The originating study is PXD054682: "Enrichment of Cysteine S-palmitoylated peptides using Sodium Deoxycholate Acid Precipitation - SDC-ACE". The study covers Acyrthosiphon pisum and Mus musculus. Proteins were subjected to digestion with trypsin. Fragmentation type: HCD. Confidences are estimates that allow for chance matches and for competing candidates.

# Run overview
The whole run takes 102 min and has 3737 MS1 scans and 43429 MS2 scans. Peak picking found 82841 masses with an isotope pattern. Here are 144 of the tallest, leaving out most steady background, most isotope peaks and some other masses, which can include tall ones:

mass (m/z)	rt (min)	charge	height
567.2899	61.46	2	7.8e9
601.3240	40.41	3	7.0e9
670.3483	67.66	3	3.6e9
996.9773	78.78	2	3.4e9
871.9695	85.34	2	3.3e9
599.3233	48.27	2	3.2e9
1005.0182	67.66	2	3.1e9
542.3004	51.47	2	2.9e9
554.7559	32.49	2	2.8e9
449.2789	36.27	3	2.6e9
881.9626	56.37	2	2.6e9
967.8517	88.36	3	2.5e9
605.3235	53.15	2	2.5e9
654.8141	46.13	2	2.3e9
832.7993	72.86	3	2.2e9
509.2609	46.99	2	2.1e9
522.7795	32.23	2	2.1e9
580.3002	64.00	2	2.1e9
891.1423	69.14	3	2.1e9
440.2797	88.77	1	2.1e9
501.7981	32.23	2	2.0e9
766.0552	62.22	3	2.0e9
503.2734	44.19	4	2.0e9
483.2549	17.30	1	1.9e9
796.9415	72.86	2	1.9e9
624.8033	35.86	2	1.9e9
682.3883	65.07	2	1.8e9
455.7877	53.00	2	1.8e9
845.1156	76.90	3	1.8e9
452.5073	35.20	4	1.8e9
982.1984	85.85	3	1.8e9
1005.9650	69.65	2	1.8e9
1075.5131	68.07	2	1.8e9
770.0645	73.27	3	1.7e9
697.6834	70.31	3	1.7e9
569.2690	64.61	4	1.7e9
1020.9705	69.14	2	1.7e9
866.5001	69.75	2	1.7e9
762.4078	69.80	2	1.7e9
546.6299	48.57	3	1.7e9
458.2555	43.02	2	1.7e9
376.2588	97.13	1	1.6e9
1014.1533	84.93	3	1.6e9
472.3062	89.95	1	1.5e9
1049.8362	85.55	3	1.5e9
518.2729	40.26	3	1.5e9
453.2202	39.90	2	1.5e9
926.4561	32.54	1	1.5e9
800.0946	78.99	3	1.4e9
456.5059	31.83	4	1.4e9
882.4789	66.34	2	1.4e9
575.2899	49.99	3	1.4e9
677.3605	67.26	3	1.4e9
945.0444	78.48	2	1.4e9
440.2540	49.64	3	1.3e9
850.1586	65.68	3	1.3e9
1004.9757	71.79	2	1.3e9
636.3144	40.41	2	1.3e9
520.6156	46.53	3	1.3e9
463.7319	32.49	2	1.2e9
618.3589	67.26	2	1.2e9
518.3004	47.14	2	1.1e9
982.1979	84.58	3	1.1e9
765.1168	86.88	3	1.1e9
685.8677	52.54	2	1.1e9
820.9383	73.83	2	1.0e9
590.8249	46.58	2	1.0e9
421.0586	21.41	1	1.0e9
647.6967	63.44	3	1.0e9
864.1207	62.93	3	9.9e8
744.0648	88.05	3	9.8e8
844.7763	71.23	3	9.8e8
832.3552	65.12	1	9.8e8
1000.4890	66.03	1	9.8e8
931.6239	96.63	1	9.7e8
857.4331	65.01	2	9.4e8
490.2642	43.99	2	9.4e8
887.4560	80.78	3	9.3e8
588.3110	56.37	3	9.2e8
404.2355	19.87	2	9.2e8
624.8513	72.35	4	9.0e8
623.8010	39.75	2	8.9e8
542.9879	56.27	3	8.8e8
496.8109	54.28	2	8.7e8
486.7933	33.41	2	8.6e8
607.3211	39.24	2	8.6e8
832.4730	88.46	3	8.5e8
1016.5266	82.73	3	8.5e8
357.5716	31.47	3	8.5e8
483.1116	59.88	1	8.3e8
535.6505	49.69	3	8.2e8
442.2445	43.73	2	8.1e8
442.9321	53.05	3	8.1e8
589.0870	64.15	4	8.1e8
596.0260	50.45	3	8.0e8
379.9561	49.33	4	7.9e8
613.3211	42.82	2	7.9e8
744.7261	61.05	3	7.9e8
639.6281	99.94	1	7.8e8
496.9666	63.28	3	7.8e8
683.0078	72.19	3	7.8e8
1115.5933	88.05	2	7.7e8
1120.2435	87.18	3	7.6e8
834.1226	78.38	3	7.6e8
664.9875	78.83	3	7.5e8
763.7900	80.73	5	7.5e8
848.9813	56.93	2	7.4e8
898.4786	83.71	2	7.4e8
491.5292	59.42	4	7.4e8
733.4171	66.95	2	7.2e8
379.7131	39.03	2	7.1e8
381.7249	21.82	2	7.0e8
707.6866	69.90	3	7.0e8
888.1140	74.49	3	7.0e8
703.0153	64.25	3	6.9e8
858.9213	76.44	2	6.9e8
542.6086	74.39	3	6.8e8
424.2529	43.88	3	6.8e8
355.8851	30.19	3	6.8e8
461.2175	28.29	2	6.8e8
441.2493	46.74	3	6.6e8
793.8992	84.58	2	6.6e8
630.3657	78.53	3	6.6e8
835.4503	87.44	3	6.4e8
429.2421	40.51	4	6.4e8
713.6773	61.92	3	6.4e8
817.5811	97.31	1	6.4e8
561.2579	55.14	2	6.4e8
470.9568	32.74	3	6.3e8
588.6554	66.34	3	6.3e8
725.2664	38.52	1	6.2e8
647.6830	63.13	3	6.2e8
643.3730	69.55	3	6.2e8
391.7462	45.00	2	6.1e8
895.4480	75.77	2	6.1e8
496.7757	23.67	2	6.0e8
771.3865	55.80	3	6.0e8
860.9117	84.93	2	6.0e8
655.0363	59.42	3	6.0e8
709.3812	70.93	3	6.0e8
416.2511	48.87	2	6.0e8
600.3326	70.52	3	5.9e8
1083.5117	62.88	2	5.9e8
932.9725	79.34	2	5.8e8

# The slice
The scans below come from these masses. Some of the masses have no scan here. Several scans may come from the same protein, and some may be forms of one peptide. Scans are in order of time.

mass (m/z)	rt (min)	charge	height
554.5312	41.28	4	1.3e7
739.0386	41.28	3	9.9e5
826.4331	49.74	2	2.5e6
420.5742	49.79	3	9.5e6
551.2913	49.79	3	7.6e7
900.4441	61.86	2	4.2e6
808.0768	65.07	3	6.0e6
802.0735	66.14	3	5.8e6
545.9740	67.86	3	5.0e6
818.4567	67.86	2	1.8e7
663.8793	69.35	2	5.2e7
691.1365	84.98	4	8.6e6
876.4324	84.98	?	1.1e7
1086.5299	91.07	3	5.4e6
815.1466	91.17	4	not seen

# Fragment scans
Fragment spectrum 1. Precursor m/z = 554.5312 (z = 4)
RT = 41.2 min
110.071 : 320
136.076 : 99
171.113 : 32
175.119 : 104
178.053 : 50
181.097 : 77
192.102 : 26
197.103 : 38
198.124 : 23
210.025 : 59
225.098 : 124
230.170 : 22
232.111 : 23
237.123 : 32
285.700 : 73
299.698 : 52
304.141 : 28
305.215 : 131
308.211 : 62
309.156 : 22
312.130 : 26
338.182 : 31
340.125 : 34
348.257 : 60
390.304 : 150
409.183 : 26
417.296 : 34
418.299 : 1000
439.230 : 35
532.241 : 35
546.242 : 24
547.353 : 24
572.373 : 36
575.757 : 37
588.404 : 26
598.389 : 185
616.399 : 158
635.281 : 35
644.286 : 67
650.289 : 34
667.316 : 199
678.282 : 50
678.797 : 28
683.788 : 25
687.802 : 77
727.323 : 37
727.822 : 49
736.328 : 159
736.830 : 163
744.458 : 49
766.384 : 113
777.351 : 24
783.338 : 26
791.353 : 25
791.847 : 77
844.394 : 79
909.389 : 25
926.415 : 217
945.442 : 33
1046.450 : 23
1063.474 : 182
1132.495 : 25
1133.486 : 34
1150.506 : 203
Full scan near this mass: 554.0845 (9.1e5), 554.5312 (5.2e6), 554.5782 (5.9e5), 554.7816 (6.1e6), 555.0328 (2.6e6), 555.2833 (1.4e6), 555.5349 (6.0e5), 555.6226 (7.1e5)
Putative IDs:
* (tmtpro)-LPTQPSHSHC(cam)VNNTYR [0.99]
From: Kelch-like protein 22 (Klhl22, Q99JN2)
Ion assignments:
110.071  immonium H
136.076  immonium Y
175.119  y1
197.103  SH-CO internal
225.098  SH internal
305.215  cleaved tag
312.130  SHS internal
338.182  y2
390.304  a1
409.183  PSHS internal
418.299  b1
439.230  y3
532.241  y8(2+)
546.242  PSHSH internal
575.757  y9(2+)
588.404  a3
598.389  b3-H2O
616.399  b3
635.281  y10-H2O(2+)
644.286  y10(2+)
650.289  y5-NH3
667.316  y5
678.797  y11-H2O(2+)
687.802  y11(2+)
727.323  y12-H2O(2+)
727.822  y12-NH3(2+)
736.328  y12(2+)
736.830  y12(2+) 13C
744.458  b4
766.384  y6
791.353  y13-H2O(2+)
791.847  y13-NH3(2+)
909.389  y7-NH3
926.415  y7
1046.450  y8-NH3
1063.474  y8
1132.495  y9-H2O
1133.486  y9-NH3
1150.506  y9

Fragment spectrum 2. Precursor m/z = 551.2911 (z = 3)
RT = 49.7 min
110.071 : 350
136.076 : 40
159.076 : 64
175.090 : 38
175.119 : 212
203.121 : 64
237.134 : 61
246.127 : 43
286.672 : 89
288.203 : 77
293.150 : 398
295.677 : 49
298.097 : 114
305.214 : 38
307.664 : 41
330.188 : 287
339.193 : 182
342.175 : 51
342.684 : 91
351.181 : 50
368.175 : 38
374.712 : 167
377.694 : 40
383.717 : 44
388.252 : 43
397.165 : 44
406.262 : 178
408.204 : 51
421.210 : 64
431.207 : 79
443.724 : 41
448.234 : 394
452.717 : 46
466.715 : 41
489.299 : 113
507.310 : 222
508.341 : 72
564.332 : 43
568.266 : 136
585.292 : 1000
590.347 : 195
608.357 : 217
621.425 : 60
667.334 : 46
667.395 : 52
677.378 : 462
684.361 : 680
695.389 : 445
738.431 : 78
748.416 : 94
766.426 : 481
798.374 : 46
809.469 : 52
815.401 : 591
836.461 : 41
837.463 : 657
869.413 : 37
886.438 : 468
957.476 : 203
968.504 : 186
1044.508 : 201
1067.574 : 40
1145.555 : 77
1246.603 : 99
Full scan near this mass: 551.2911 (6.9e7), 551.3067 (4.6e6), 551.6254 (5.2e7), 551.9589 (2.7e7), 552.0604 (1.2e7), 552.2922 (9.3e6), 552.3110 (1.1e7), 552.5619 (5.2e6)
Putative IDs:
* (tmtpro)-TTTSAAMVHC(cam)LR [0.99]
From: Liver carboxylesterase 1 (Ces1, Q8VCC2)
Ion assignments:
110.071  immonium H
159.076  SA internal
175.119  y1
237.134  VH internal
288.203  y2
293.150  y4(2+)
298.097  HC(cam) internal
305.214  cleaved tag
342.684  y5(2+)
368.175  MVH internal
397.165  VHC(cam) internal
406.262  b1
408.204  y6(2+)
431.207  y3-NH3
443.724  y7(2+)
448.234  y3
489.299  b2-H2O
507.310  b2
568.266  y4-NH3
585.292  y4
590.347  b3-H2O
608.357  b3
667.334  y5-NH3
667.395  a4
677.378  b4-H2O
684.361  y5
695.389  b4
738.431  a5
748.416  b5-H2O
766.426  b5
798.374  y6-NH3
809.469  a6
815.401  y6
837.463  b6
869.413  y7-NH3
886.438  y7
957.476  y8
968.504  b7
1044.508  y9
1067.574  b8
1145.555  y10
1246.603  y11

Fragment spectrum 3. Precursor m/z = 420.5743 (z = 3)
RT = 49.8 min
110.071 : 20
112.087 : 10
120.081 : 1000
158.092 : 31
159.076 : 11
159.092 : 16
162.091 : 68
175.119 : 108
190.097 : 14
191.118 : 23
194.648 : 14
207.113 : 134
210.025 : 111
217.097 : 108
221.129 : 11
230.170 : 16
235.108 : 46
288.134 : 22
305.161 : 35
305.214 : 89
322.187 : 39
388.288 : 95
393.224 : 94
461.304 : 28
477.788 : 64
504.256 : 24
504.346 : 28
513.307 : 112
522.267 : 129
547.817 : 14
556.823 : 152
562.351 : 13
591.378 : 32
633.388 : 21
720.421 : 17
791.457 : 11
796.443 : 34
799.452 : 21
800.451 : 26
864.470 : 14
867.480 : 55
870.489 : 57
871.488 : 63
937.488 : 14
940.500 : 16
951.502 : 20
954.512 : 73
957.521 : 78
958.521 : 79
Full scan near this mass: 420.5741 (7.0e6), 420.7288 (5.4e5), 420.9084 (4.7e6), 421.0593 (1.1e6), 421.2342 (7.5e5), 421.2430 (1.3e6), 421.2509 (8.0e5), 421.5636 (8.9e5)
Putative IDs:
* FSAK(tmtpro)EAFR [0.99]
From: Mitochondrial coenzyme A transporter SLC25A42 (Slc25a42, Q8R0Y8)
Ion assignments:
112.087  immonium R-NH3
120.081  immonium F
158.092  y1-NH3
159.076  SA internal
175.119  y1
207.113  a2
217.097  b2-H2O
235.108  b2
288.134  b3-H2O
305.161  y2-NH3
305.214  cleaved tag
322.187  y2
393.224  y3
477.788  y5(2+)
504.256  y4-H2O
504.346  AK(tmtpro) internal
513.307  y6(2+)
522.267  y4
547.817  y7-H2O(2+)
556.823  y7(2+)
562.351  K(tmtpro)E internal
591.378  SAK(tmtpro) internal
633.388  AK(tmtpro)E internal
720.421  SAK(tmtpro)E internal

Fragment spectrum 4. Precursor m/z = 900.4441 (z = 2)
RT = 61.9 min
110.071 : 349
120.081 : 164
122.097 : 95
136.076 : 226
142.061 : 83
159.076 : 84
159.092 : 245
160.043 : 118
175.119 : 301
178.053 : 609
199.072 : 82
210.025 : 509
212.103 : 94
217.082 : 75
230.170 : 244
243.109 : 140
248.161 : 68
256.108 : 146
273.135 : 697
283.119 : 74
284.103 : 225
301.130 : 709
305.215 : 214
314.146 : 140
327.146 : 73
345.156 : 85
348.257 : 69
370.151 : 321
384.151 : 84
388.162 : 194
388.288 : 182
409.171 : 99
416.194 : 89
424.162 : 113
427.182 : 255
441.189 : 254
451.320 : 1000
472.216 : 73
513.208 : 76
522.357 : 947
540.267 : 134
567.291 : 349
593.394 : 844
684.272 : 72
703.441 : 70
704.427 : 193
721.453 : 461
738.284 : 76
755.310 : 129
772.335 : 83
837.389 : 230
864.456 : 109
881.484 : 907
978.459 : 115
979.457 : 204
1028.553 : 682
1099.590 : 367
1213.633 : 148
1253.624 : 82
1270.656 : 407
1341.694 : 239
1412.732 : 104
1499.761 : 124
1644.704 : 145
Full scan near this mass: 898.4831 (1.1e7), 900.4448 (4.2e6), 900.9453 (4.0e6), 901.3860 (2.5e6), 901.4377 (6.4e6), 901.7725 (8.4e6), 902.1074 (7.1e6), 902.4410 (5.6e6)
Putative IDs:
* NWSAAGNAFC(cam)QAAK(tmtpro) [0.99]
From: Beta-soluble NSF attachment protein (Napb, P28663)
Ion assignments:
120.081  immonium F
159.076  SA internal
159.092  immonium W
243.109  AGN internal
273.135  a2
283.119  b2-H2O
284.103  b2-NH3
301.130  b2
305.215  cleaved tag
314.146  AAGN internal
327.146  WSA-H2O internal
345.156  WSA internal
370.151  b3-H2O
388.162  b3
416.194  WSAA internal
441.189  b4-H2O
451.320  y1
513.208  b5-NH3
522.357  y2
593.394  y3
684.272  b7-NH3
703.441  y4-H2O
704.427  y4-NH3
721.453  y4
755.310  b8-NH3
772.335  b8
864.456  y5-NH3
881.484  y5
1028.553  y6
1099.590  y7
1213.633  y8
1253.624  y9-NH3
1270.656  y9
1341.694  y10
1412.732  y11
1499.761  y12

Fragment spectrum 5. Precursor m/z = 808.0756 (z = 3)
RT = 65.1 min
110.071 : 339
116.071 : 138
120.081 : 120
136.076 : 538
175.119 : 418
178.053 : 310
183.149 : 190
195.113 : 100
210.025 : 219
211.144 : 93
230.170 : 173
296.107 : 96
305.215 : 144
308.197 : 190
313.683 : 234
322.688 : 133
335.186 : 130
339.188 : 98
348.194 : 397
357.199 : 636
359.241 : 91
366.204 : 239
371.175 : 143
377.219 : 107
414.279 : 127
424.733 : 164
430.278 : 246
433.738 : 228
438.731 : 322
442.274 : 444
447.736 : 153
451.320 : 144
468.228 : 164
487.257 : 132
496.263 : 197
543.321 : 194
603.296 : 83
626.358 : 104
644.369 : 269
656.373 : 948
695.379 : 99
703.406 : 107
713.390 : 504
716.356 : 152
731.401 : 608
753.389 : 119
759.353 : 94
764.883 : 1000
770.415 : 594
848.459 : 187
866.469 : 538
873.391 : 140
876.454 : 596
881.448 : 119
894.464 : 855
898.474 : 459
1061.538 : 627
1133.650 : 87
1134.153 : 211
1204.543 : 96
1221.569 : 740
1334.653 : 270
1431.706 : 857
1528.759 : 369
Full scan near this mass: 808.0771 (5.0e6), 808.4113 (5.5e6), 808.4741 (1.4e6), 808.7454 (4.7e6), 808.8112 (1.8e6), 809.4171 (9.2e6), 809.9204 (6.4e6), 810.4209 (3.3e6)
Putative IDs:
* (tmtpro)-HTTSYPPLC(cam)YQNPEAALR [0.99]
From: Liver carboxylesterase 1 (Ces1, Q8VCC2)
Ion assignments:
110.071  immonium H
136.076  immonium Y
175.119  y1
183.149  PL-CO internal
195.113  PP internal
211.144  PL internal
305.215  cleaved tag
308.197  PPL internal
313.683  b3-H2O(2+)
322.688  b3(2+)
357.199  b4-H2O(2+)
359.241  y3
366.204  b4(2+)
371.175  PLC(cam) internal
414.279  a1
430.278  y4
438.731  b5-H2O(2+)
442.274  b1
447.736  b5(2+)
468.228  PPLC(cam) internal
487.257  b6-H2O(2+)
496.263  b6(2+)
543.321  b2
626.358  b3-H2O
644.369  b3
656.373  y6
703.406  a4
713.390  b4-H2O
716.356  y12(2+)
731.401  b4
753.389  y7-NH3
759.353  PPLC(cam)YQ internal
764.883  y13(2+)
770.415  y7
866.469  a5
876.454  b5-H2O
881.448  y8-NH3
894.464  b5
898.474  y8
1061.538  y9
1204.543  y10-NH3
1221.569  y10
1334.653  y11
1431.706  y12
1528.759  y13

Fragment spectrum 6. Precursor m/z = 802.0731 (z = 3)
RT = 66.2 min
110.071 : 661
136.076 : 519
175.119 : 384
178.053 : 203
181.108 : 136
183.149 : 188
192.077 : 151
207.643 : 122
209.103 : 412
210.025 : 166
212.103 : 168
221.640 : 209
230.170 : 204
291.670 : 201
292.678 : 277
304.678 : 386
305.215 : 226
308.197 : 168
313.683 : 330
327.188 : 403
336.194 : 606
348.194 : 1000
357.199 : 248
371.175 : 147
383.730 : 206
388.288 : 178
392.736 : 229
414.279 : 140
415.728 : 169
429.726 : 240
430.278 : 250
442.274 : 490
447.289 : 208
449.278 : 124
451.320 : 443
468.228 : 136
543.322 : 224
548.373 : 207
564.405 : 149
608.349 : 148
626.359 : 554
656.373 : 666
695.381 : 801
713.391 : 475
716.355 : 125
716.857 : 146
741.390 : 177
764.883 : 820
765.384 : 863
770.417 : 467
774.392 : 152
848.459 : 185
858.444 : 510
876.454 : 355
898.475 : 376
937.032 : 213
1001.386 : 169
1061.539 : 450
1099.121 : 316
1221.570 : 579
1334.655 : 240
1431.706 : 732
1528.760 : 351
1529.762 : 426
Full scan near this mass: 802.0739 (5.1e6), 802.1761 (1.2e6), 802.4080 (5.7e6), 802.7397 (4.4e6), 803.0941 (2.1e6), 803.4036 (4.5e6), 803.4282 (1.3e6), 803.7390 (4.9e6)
Relative to scan 5, the neutral mass is about 18.01 Da lighter. The peaks in common include scan 5's y8, y9, y10, y11, y12, y12(2+), y13 and y13(2+). Moved by the same mass, divided by the ion's charge: scan 5's b3 to 626.359, b3(2+) to 313.683, b4 to 713.391, b4(2+) to 357.199, b5 to 876.454.
Putative IDs:
* (tmtpro)-HTT(-h2o)SYPPLC(cam)YQNPEAALR [0.85]
* (tmtpro)-HT(-h2o)TSYPPLC(cam)YQNPEAALR [0.05]
The fragments leave the site open.
From: Liver carboxylesterase 1 (Ces1, Q8VCC2)
Ion assignments for the leading candidate:
110.071  immonium H
136.076  immonium Y
175.119  y1
212.103  NP internal
221.640  b1(2+)
304.678  b3-H2O(2+)
305.215  cleaved tag
308.197  PPL internal
313.683  b3(2+)
348.194  b4-H2O(2+)
357.199  b4(2+)
371.175  PLC(cam) internal
414.279  a1
429.726  b5-H2O(2+)
430.278  y4
442.274  b1
468.228  PPLC(cam) internal
543.322  b2
608.349  b3-H2O
626.359  b3
656.373  y6
695.381  b4-H2O
713.391  b4
716.355  y12(2+)
716.857  y12(2+) 13C
764.883  y13(2+)
765.384  y13(2+) 13C
770.417  y7
848.459  a5
858.444  b5-H2O
876.454  b5
898.475  y8
1061.539  y9
1221.570  y10
1334.655  y11
1431.706  y12
1528.760  y13
1529.762  y13 13C

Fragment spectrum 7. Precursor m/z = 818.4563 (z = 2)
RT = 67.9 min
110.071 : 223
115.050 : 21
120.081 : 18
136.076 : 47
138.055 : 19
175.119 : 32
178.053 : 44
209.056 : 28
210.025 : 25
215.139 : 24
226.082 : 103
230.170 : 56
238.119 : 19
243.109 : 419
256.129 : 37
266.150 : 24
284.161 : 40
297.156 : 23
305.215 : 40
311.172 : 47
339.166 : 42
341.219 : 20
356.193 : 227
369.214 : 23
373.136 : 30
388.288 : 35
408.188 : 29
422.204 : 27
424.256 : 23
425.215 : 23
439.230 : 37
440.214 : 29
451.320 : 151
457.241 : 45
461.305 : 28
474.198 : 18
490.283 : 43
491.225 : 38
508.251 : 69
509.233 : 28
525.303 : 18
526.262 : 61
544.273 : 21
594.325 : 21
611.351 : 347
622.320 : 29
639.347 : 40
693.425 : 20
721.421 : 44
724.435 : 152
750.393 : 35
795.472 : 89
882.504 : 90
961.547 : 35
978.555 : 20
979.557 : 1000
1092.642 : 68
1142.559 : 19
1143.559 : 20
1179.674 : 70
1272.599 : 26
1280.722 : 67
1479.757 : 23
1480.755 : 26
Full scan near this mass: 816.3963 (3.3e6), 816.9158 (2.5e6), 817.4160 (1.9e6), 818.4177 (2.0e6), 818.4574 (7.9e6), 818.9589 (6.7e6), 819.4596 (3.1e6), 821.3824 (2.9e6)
Putative IDs:
* NQLTSLPSAIC(cam)K(tmtpro) [0.99]
From: Protein flightless-1 homolog (Flii, Q9JJ28)
Ion assignments:
215.139  LT internal
226.082  b2-NH3
238.119  PSA-H2O internal
243.109  b2
256.129  PSA internal
305.215  cleaved tag
339.166  b3-NH3
356.193  b3
369.214  LPSA internal
439.230  b4-H2O
440.214  b4-NH3
451.320  y1
457.241  b4
490.283  y6(2+)
526.262  b5-H2O
544.273  b5
594.325  y2-NH3
611.351  y2
639.347  b6-H2O
724.435  y3
795.472  y4
882.504  y5
961.547  y6-H2O
979.557  y6
1092.642  y7
1179.674  y8
1280.722  y9

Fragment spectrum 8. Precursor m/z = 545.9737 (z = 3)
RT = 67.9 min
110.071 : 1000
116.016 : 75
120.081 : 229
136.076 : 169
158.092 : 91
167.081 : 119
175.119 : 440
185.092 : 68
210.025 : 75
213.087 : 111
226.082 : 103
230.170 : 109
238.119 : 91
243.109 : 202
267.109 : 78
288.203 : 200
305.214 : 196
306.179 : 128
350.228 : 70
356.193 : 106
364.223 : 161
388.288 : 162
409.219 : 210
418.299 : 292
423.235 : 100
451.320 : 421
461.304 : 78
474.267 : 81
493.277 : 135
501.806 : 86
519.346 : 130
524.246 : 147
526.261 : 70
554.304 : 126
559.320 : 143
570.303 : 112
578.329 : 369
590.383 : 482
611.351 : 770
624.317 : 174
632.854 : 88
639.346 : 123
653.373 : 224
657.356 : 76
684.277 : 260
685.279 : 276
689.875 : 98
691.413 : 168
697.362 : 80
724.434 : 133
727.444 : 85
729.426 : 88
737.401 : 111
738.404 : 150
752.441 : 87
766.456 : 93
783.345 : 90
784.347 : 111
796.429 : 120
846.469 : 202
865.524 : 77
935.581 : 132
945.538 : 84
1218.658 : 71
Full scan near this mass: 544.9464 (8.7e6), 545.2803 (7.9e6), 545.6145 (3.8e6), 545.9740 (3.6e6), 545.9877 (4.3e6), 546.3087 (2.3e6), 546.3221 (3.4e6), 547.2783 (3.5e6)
The same neutral mass as scan 7, at another charge and at about the same time. Recurring here: that scan's b2, b3, y1, y2 and y3.
Putative IDs:
* NQLTSLPSAIC(cam)K(tmtpro) [0.99]
From: Protein flightless-1 homolog (Flii, Q9JJ28)
Ion assignments:
226.082  b2-NH3
243.109  b2
305.214  cleaved tag
306.179  y2(2+)
356.193  b3
451.320  y1
526.261  b5-H2O
611.351  y2
639.346  b6-H2O
657.356  b6
724.434  y3

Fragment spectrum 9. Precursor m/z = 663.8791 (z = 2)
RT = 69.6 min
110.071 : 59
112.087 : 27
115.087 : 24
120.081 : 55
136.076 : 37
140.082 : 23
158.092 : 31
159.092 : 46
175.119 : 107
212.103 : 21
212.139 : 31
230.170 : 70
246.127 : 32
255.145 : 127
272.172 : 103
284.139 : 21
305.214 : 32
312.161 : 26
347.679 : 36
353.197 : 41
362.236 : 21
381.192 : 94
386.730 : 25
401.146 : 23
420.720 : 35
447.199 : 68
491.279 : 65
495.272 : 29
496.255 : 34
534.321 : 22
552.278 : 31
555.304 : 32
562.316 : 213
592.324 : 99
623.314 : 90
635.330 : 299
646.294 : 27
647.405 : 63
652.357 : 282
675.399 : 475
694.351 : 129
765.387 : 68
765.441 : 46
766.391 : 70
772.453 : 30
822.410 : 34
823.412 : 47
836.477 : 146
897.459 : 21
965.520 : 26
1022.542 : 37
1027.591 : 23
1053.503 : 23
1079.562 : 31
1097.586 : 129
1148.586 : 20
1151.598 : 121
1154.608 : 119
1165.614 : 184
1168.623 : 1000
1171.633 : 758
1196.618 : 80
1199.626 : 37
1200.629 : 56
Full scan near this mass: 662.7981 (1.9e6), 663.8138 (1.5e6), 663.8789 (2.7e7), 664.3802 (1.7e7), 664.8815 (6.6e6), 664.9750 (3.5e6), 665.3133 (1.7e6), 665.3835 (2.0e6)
Putative IDs:
* (tmtpro)-GEALPPWPR [0.99]
From: Mitochondrial coenzyme A transporter SLC25A42 (Slc25a42, Q8R0Y8)
Ion assignments:
112.087  immonium R-NH3
158.092  y1-NH3
159.092  immonium W
175.119  y1
255.145  y2-NH3
272.172  y2
305.214  cleaved tag
362.236  b1
381.192  PPW internal
491.279  b2
534.321  a3
555.304  y4
562.316  b3
635.330  y5-NH3
647.405  a4
652.357  y5
675.399  b4
765.441  y6
772.453  b5
836.477  y7
965.520  y8

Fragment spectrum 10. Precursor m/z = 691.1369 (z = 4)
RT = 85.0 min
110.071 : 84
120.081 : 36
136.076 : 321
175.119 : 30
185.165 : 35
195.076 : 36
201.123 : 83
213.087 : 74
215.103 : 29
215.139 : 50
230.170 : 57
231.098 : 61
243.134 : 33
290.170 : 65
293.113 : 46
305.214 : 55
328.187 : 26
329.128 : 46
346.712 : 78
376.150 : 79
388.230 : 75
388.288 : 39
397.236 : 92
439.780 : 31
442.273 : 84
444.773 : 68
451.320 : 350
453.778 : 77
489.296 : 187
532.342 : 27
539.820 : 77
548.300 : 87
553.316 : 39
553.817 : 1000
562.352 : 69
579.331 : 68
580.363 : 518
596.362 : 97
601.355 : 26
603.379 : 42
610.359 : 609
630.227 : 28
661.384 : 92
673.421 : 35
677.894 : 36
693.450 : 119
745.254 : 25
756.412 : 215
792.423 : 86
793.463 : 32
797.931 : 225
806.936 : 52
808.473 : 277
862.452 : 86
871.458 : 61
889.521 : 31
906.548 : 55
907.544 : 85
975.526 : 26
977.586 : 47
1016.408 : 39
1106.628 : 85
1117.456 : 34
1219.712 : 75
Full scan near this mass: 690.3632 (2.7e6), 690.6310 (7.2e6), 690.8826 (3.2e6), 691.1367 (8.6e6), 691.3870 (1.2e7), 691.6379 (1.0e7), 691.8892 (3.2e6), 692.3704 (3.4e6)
Putative IDs:
* (tmtpro)-HHITIAEIYETELVDIEK(tmtpro) [0.99]
From: Beta-soluble NSF attachment protein (Napb, P28663)
Ion assignments:
110.071  immonium H
136.076  immonium Y
213.087  ET-H2O internal
215.103  VD internal
215.139  IT internal
231.098  ET internal
243.134  EI internal
290.170  b2(2+)
293.113  YE internal
305.214  cleaved tag
328.187  LVD internal
346.712  b3(2+)
388.230  b4-H2O(2+)
397.236  b4(2+)
442.273  b1
444.773  b5-H2O(2+)
451.320  y1
453.778  b5(2+)
489.296  b6(2+)
553.817  b7(2+)
562.352  y2-H2O
579.331  b2
580.363  y2
601.355  b8-H2O(2+)
610.359  b8(2+)
693.450  y3
756.412  b10(2+)
793.463  b4
797.931  b11-H2O(2+)
806.936  b11(2+)
808.473  y4
862.452  b12-H2O(2+)
871.458  b12(2+)
906.548  b5
907.544  y5
977.586  b6
1106.628  b7
1219.712  b8

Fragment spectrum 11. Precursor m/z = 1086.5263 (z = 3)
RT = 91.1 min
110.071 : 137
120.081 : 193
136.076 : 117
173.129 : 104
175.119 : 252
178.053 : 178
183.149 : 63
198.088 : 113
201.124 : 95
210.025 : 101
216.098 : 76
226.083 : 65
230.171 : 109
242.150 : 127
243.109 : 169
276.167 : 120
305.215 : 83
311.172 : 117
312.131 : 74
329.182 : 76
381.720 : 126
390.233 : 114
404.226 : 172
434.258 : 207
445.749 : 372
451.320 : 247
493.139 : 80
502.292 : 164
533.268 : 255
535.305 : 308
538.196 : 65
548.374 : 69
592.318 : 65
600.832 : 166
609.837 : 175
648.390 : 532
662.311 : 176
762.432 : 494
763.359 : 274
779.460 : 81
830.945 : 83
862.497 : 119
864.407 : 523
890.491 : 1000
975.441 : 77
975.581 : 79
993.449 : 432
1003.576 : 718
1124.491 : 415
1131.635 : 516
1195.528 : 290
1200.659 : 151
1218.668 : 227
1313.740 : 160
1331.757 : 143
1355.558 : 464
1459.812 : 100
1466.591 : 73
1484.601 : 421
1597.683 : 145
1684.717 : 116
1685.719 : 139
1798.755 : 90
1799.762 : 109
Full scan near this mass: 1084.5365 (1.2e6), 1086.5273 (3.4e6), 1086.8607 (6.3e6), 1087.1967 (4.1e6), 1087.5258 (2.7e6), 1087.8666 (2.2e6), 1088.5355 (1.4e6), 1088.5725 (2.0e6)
Putative IDs:
* (tmtpro)-ETLNQLQSLQNSLEC(cam)AMETTEEQTR [0.99]
From: N-terminal EF-hand calcium-binding protein 1 (Necab1, Q8BG18)
Ion assignments:
173.129  SL-CO internal
175.119  y1
198.088  QS-H2O internal
201.124  SL internal
216.098  QS internal
242.150  QL internal
243.109  NQ internal
276.167  y2
305.215  cleaved tag
311.172  TLN-H2O internal
329.182  TLN internal
404.226  y3
434.258  b1
533.268  y4
535.305  b2
648.390  b3
662.311  y5
762.432  b4
763.359  y6
862.497  a5
864.407  y7
890.491  b5
975.441  y8-H2O
975.581  a6
993.449  y8
1003.576  b6
1124.491  y9
1131.635  b7
1195.528  y10
1200.659  b8-H2O
1218.668  b8
1313.740  b9-H2O
1331.757  b9
1355.558  y11
1459.812  b10
1466.591  y12-H2O
1484.601  y12
1597.683  y13
1684.717  y14
1685.719  y14 13C
1798.755  y15
1799.762  y15 13C

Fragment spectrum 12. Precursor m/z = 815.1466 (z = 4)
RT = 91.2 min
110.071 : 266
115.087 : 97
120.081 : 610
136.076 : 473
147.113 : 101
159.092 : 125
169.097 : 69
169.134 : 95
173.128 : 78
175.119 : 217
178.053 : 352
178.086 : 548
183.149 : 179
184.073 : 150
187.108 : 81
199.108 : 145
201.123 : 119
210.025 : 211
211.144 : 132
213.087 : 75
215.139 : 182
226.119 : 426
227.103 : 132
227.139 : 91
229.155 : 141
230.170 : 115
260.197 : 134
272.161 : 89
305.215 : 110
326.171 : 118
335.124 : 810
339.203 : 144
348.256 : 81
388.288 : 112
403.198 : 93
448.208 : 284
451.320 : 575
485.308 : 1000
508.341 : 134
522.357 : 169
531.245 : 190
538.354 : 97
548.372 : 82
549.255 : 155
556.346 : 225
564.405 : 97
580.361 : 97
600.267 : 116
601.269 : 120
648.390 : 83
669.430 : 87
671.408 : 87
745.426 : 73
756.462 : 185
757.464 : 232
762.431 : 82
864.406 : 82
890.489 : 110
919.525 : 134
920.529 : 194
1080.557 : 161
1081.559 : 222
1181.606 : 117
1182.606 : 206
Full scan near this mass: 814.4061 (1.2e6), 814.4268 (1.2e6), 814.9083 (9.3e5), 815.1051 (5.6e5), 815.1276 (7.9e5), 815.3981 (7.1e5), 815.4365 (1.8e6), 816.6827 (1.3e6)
The same neutral mass as scan 11, in a different charge state and at about the same time. Recurring here: scan 11's b3, b4, b5, y1 and y7.
Putative IDs:
* (tmtpro)-ETLNQLQSLQNSLEC(cam)AMETTEEQTR [0.60]
* something else [0.40]
From: N-terminal EF-hand calcium-binding protein 1 (Necab1, Q8BG18), if the peptide is right
Ion assignments:
175.119  y1
305.215  cleaved tag
648.390  b3
762.431  b4
864.406  y7
890.489  b5

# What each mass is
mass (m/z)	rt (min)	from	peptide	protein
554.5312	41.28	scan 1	(tmtpro)-LPTQPSHSHC(cam)VNNTYR	Klhl22
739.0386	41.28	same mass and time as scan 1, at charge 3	(tmtpro)-LPTQPSHSHC(cam)VNNTYR	Klhl22
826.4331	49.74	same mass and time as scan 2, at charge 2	(tmtpro)-TTTSAAMVHC(cam)LR	Ces1
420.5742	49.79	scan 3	FSAK(tmtpro)EAFR	Slc25a42
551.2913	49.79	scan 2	(tmtpro)-TTTSAAMVHC(cam)LR	Ces1
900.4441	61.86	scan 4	NWSAAGNAFC(cam)QAAK(tmtpro)	Napb
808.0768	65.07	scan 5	(tmtpro)-HTTSYPPLC(cam)YQNPEAALR	Ces1
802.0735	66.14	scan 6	(tmtpro)-HTT(-h2o)SYPPLC(cam)YQNPEAALR (site uncertain)	Ces1
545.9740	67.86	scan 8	NQLTSLPSAIC(cam)K(tmtpro)	Flii
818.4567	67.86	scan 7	NQLTSLPSAIC(cam)K(tmtpro)	Flii
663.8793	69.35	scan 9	(tmtpro)-GEALPPWPR	Slc25a42
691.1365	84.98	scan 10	(tmtpro)-HHITIAEIYETELVDIEK(tmtpro)	Napb
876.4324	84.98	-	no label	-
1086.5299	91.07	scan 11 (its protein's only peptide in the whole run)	(tmtpro)-ETLNQLQSLQNSLEC(cam)AMETTEEQTR	Necab1 (rests on one peptide)
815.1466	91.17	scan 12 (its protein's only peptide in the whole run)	(tmtpro)-ETLNQLQSLQNSLEC(cam)AMETTEEQTR (uncertain)	Necab1, if the peptide is right (rests on one peptide)

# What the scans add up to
- Scans 2, 5 and 6: 2 peptides of Liver carboxylesterase 1 (Ces1, Q8VCC2). These scans cover residues 79-96 and 275-286 of its 565 residues.
- Scans 3 and 9: 2 peptides of Mitochondrial coenzyme A transporter SLC25A42 (Slc25a42, Q8R0Y8). These scans cover residues 68-75 and 126-134 of its 318 residues.
- Scans 4 and 10: 2 peptides of Beta-soluble NSF attachment protein (Napb, P28663). These scans cover residues 57-70 and 123-140 of its 298 residues.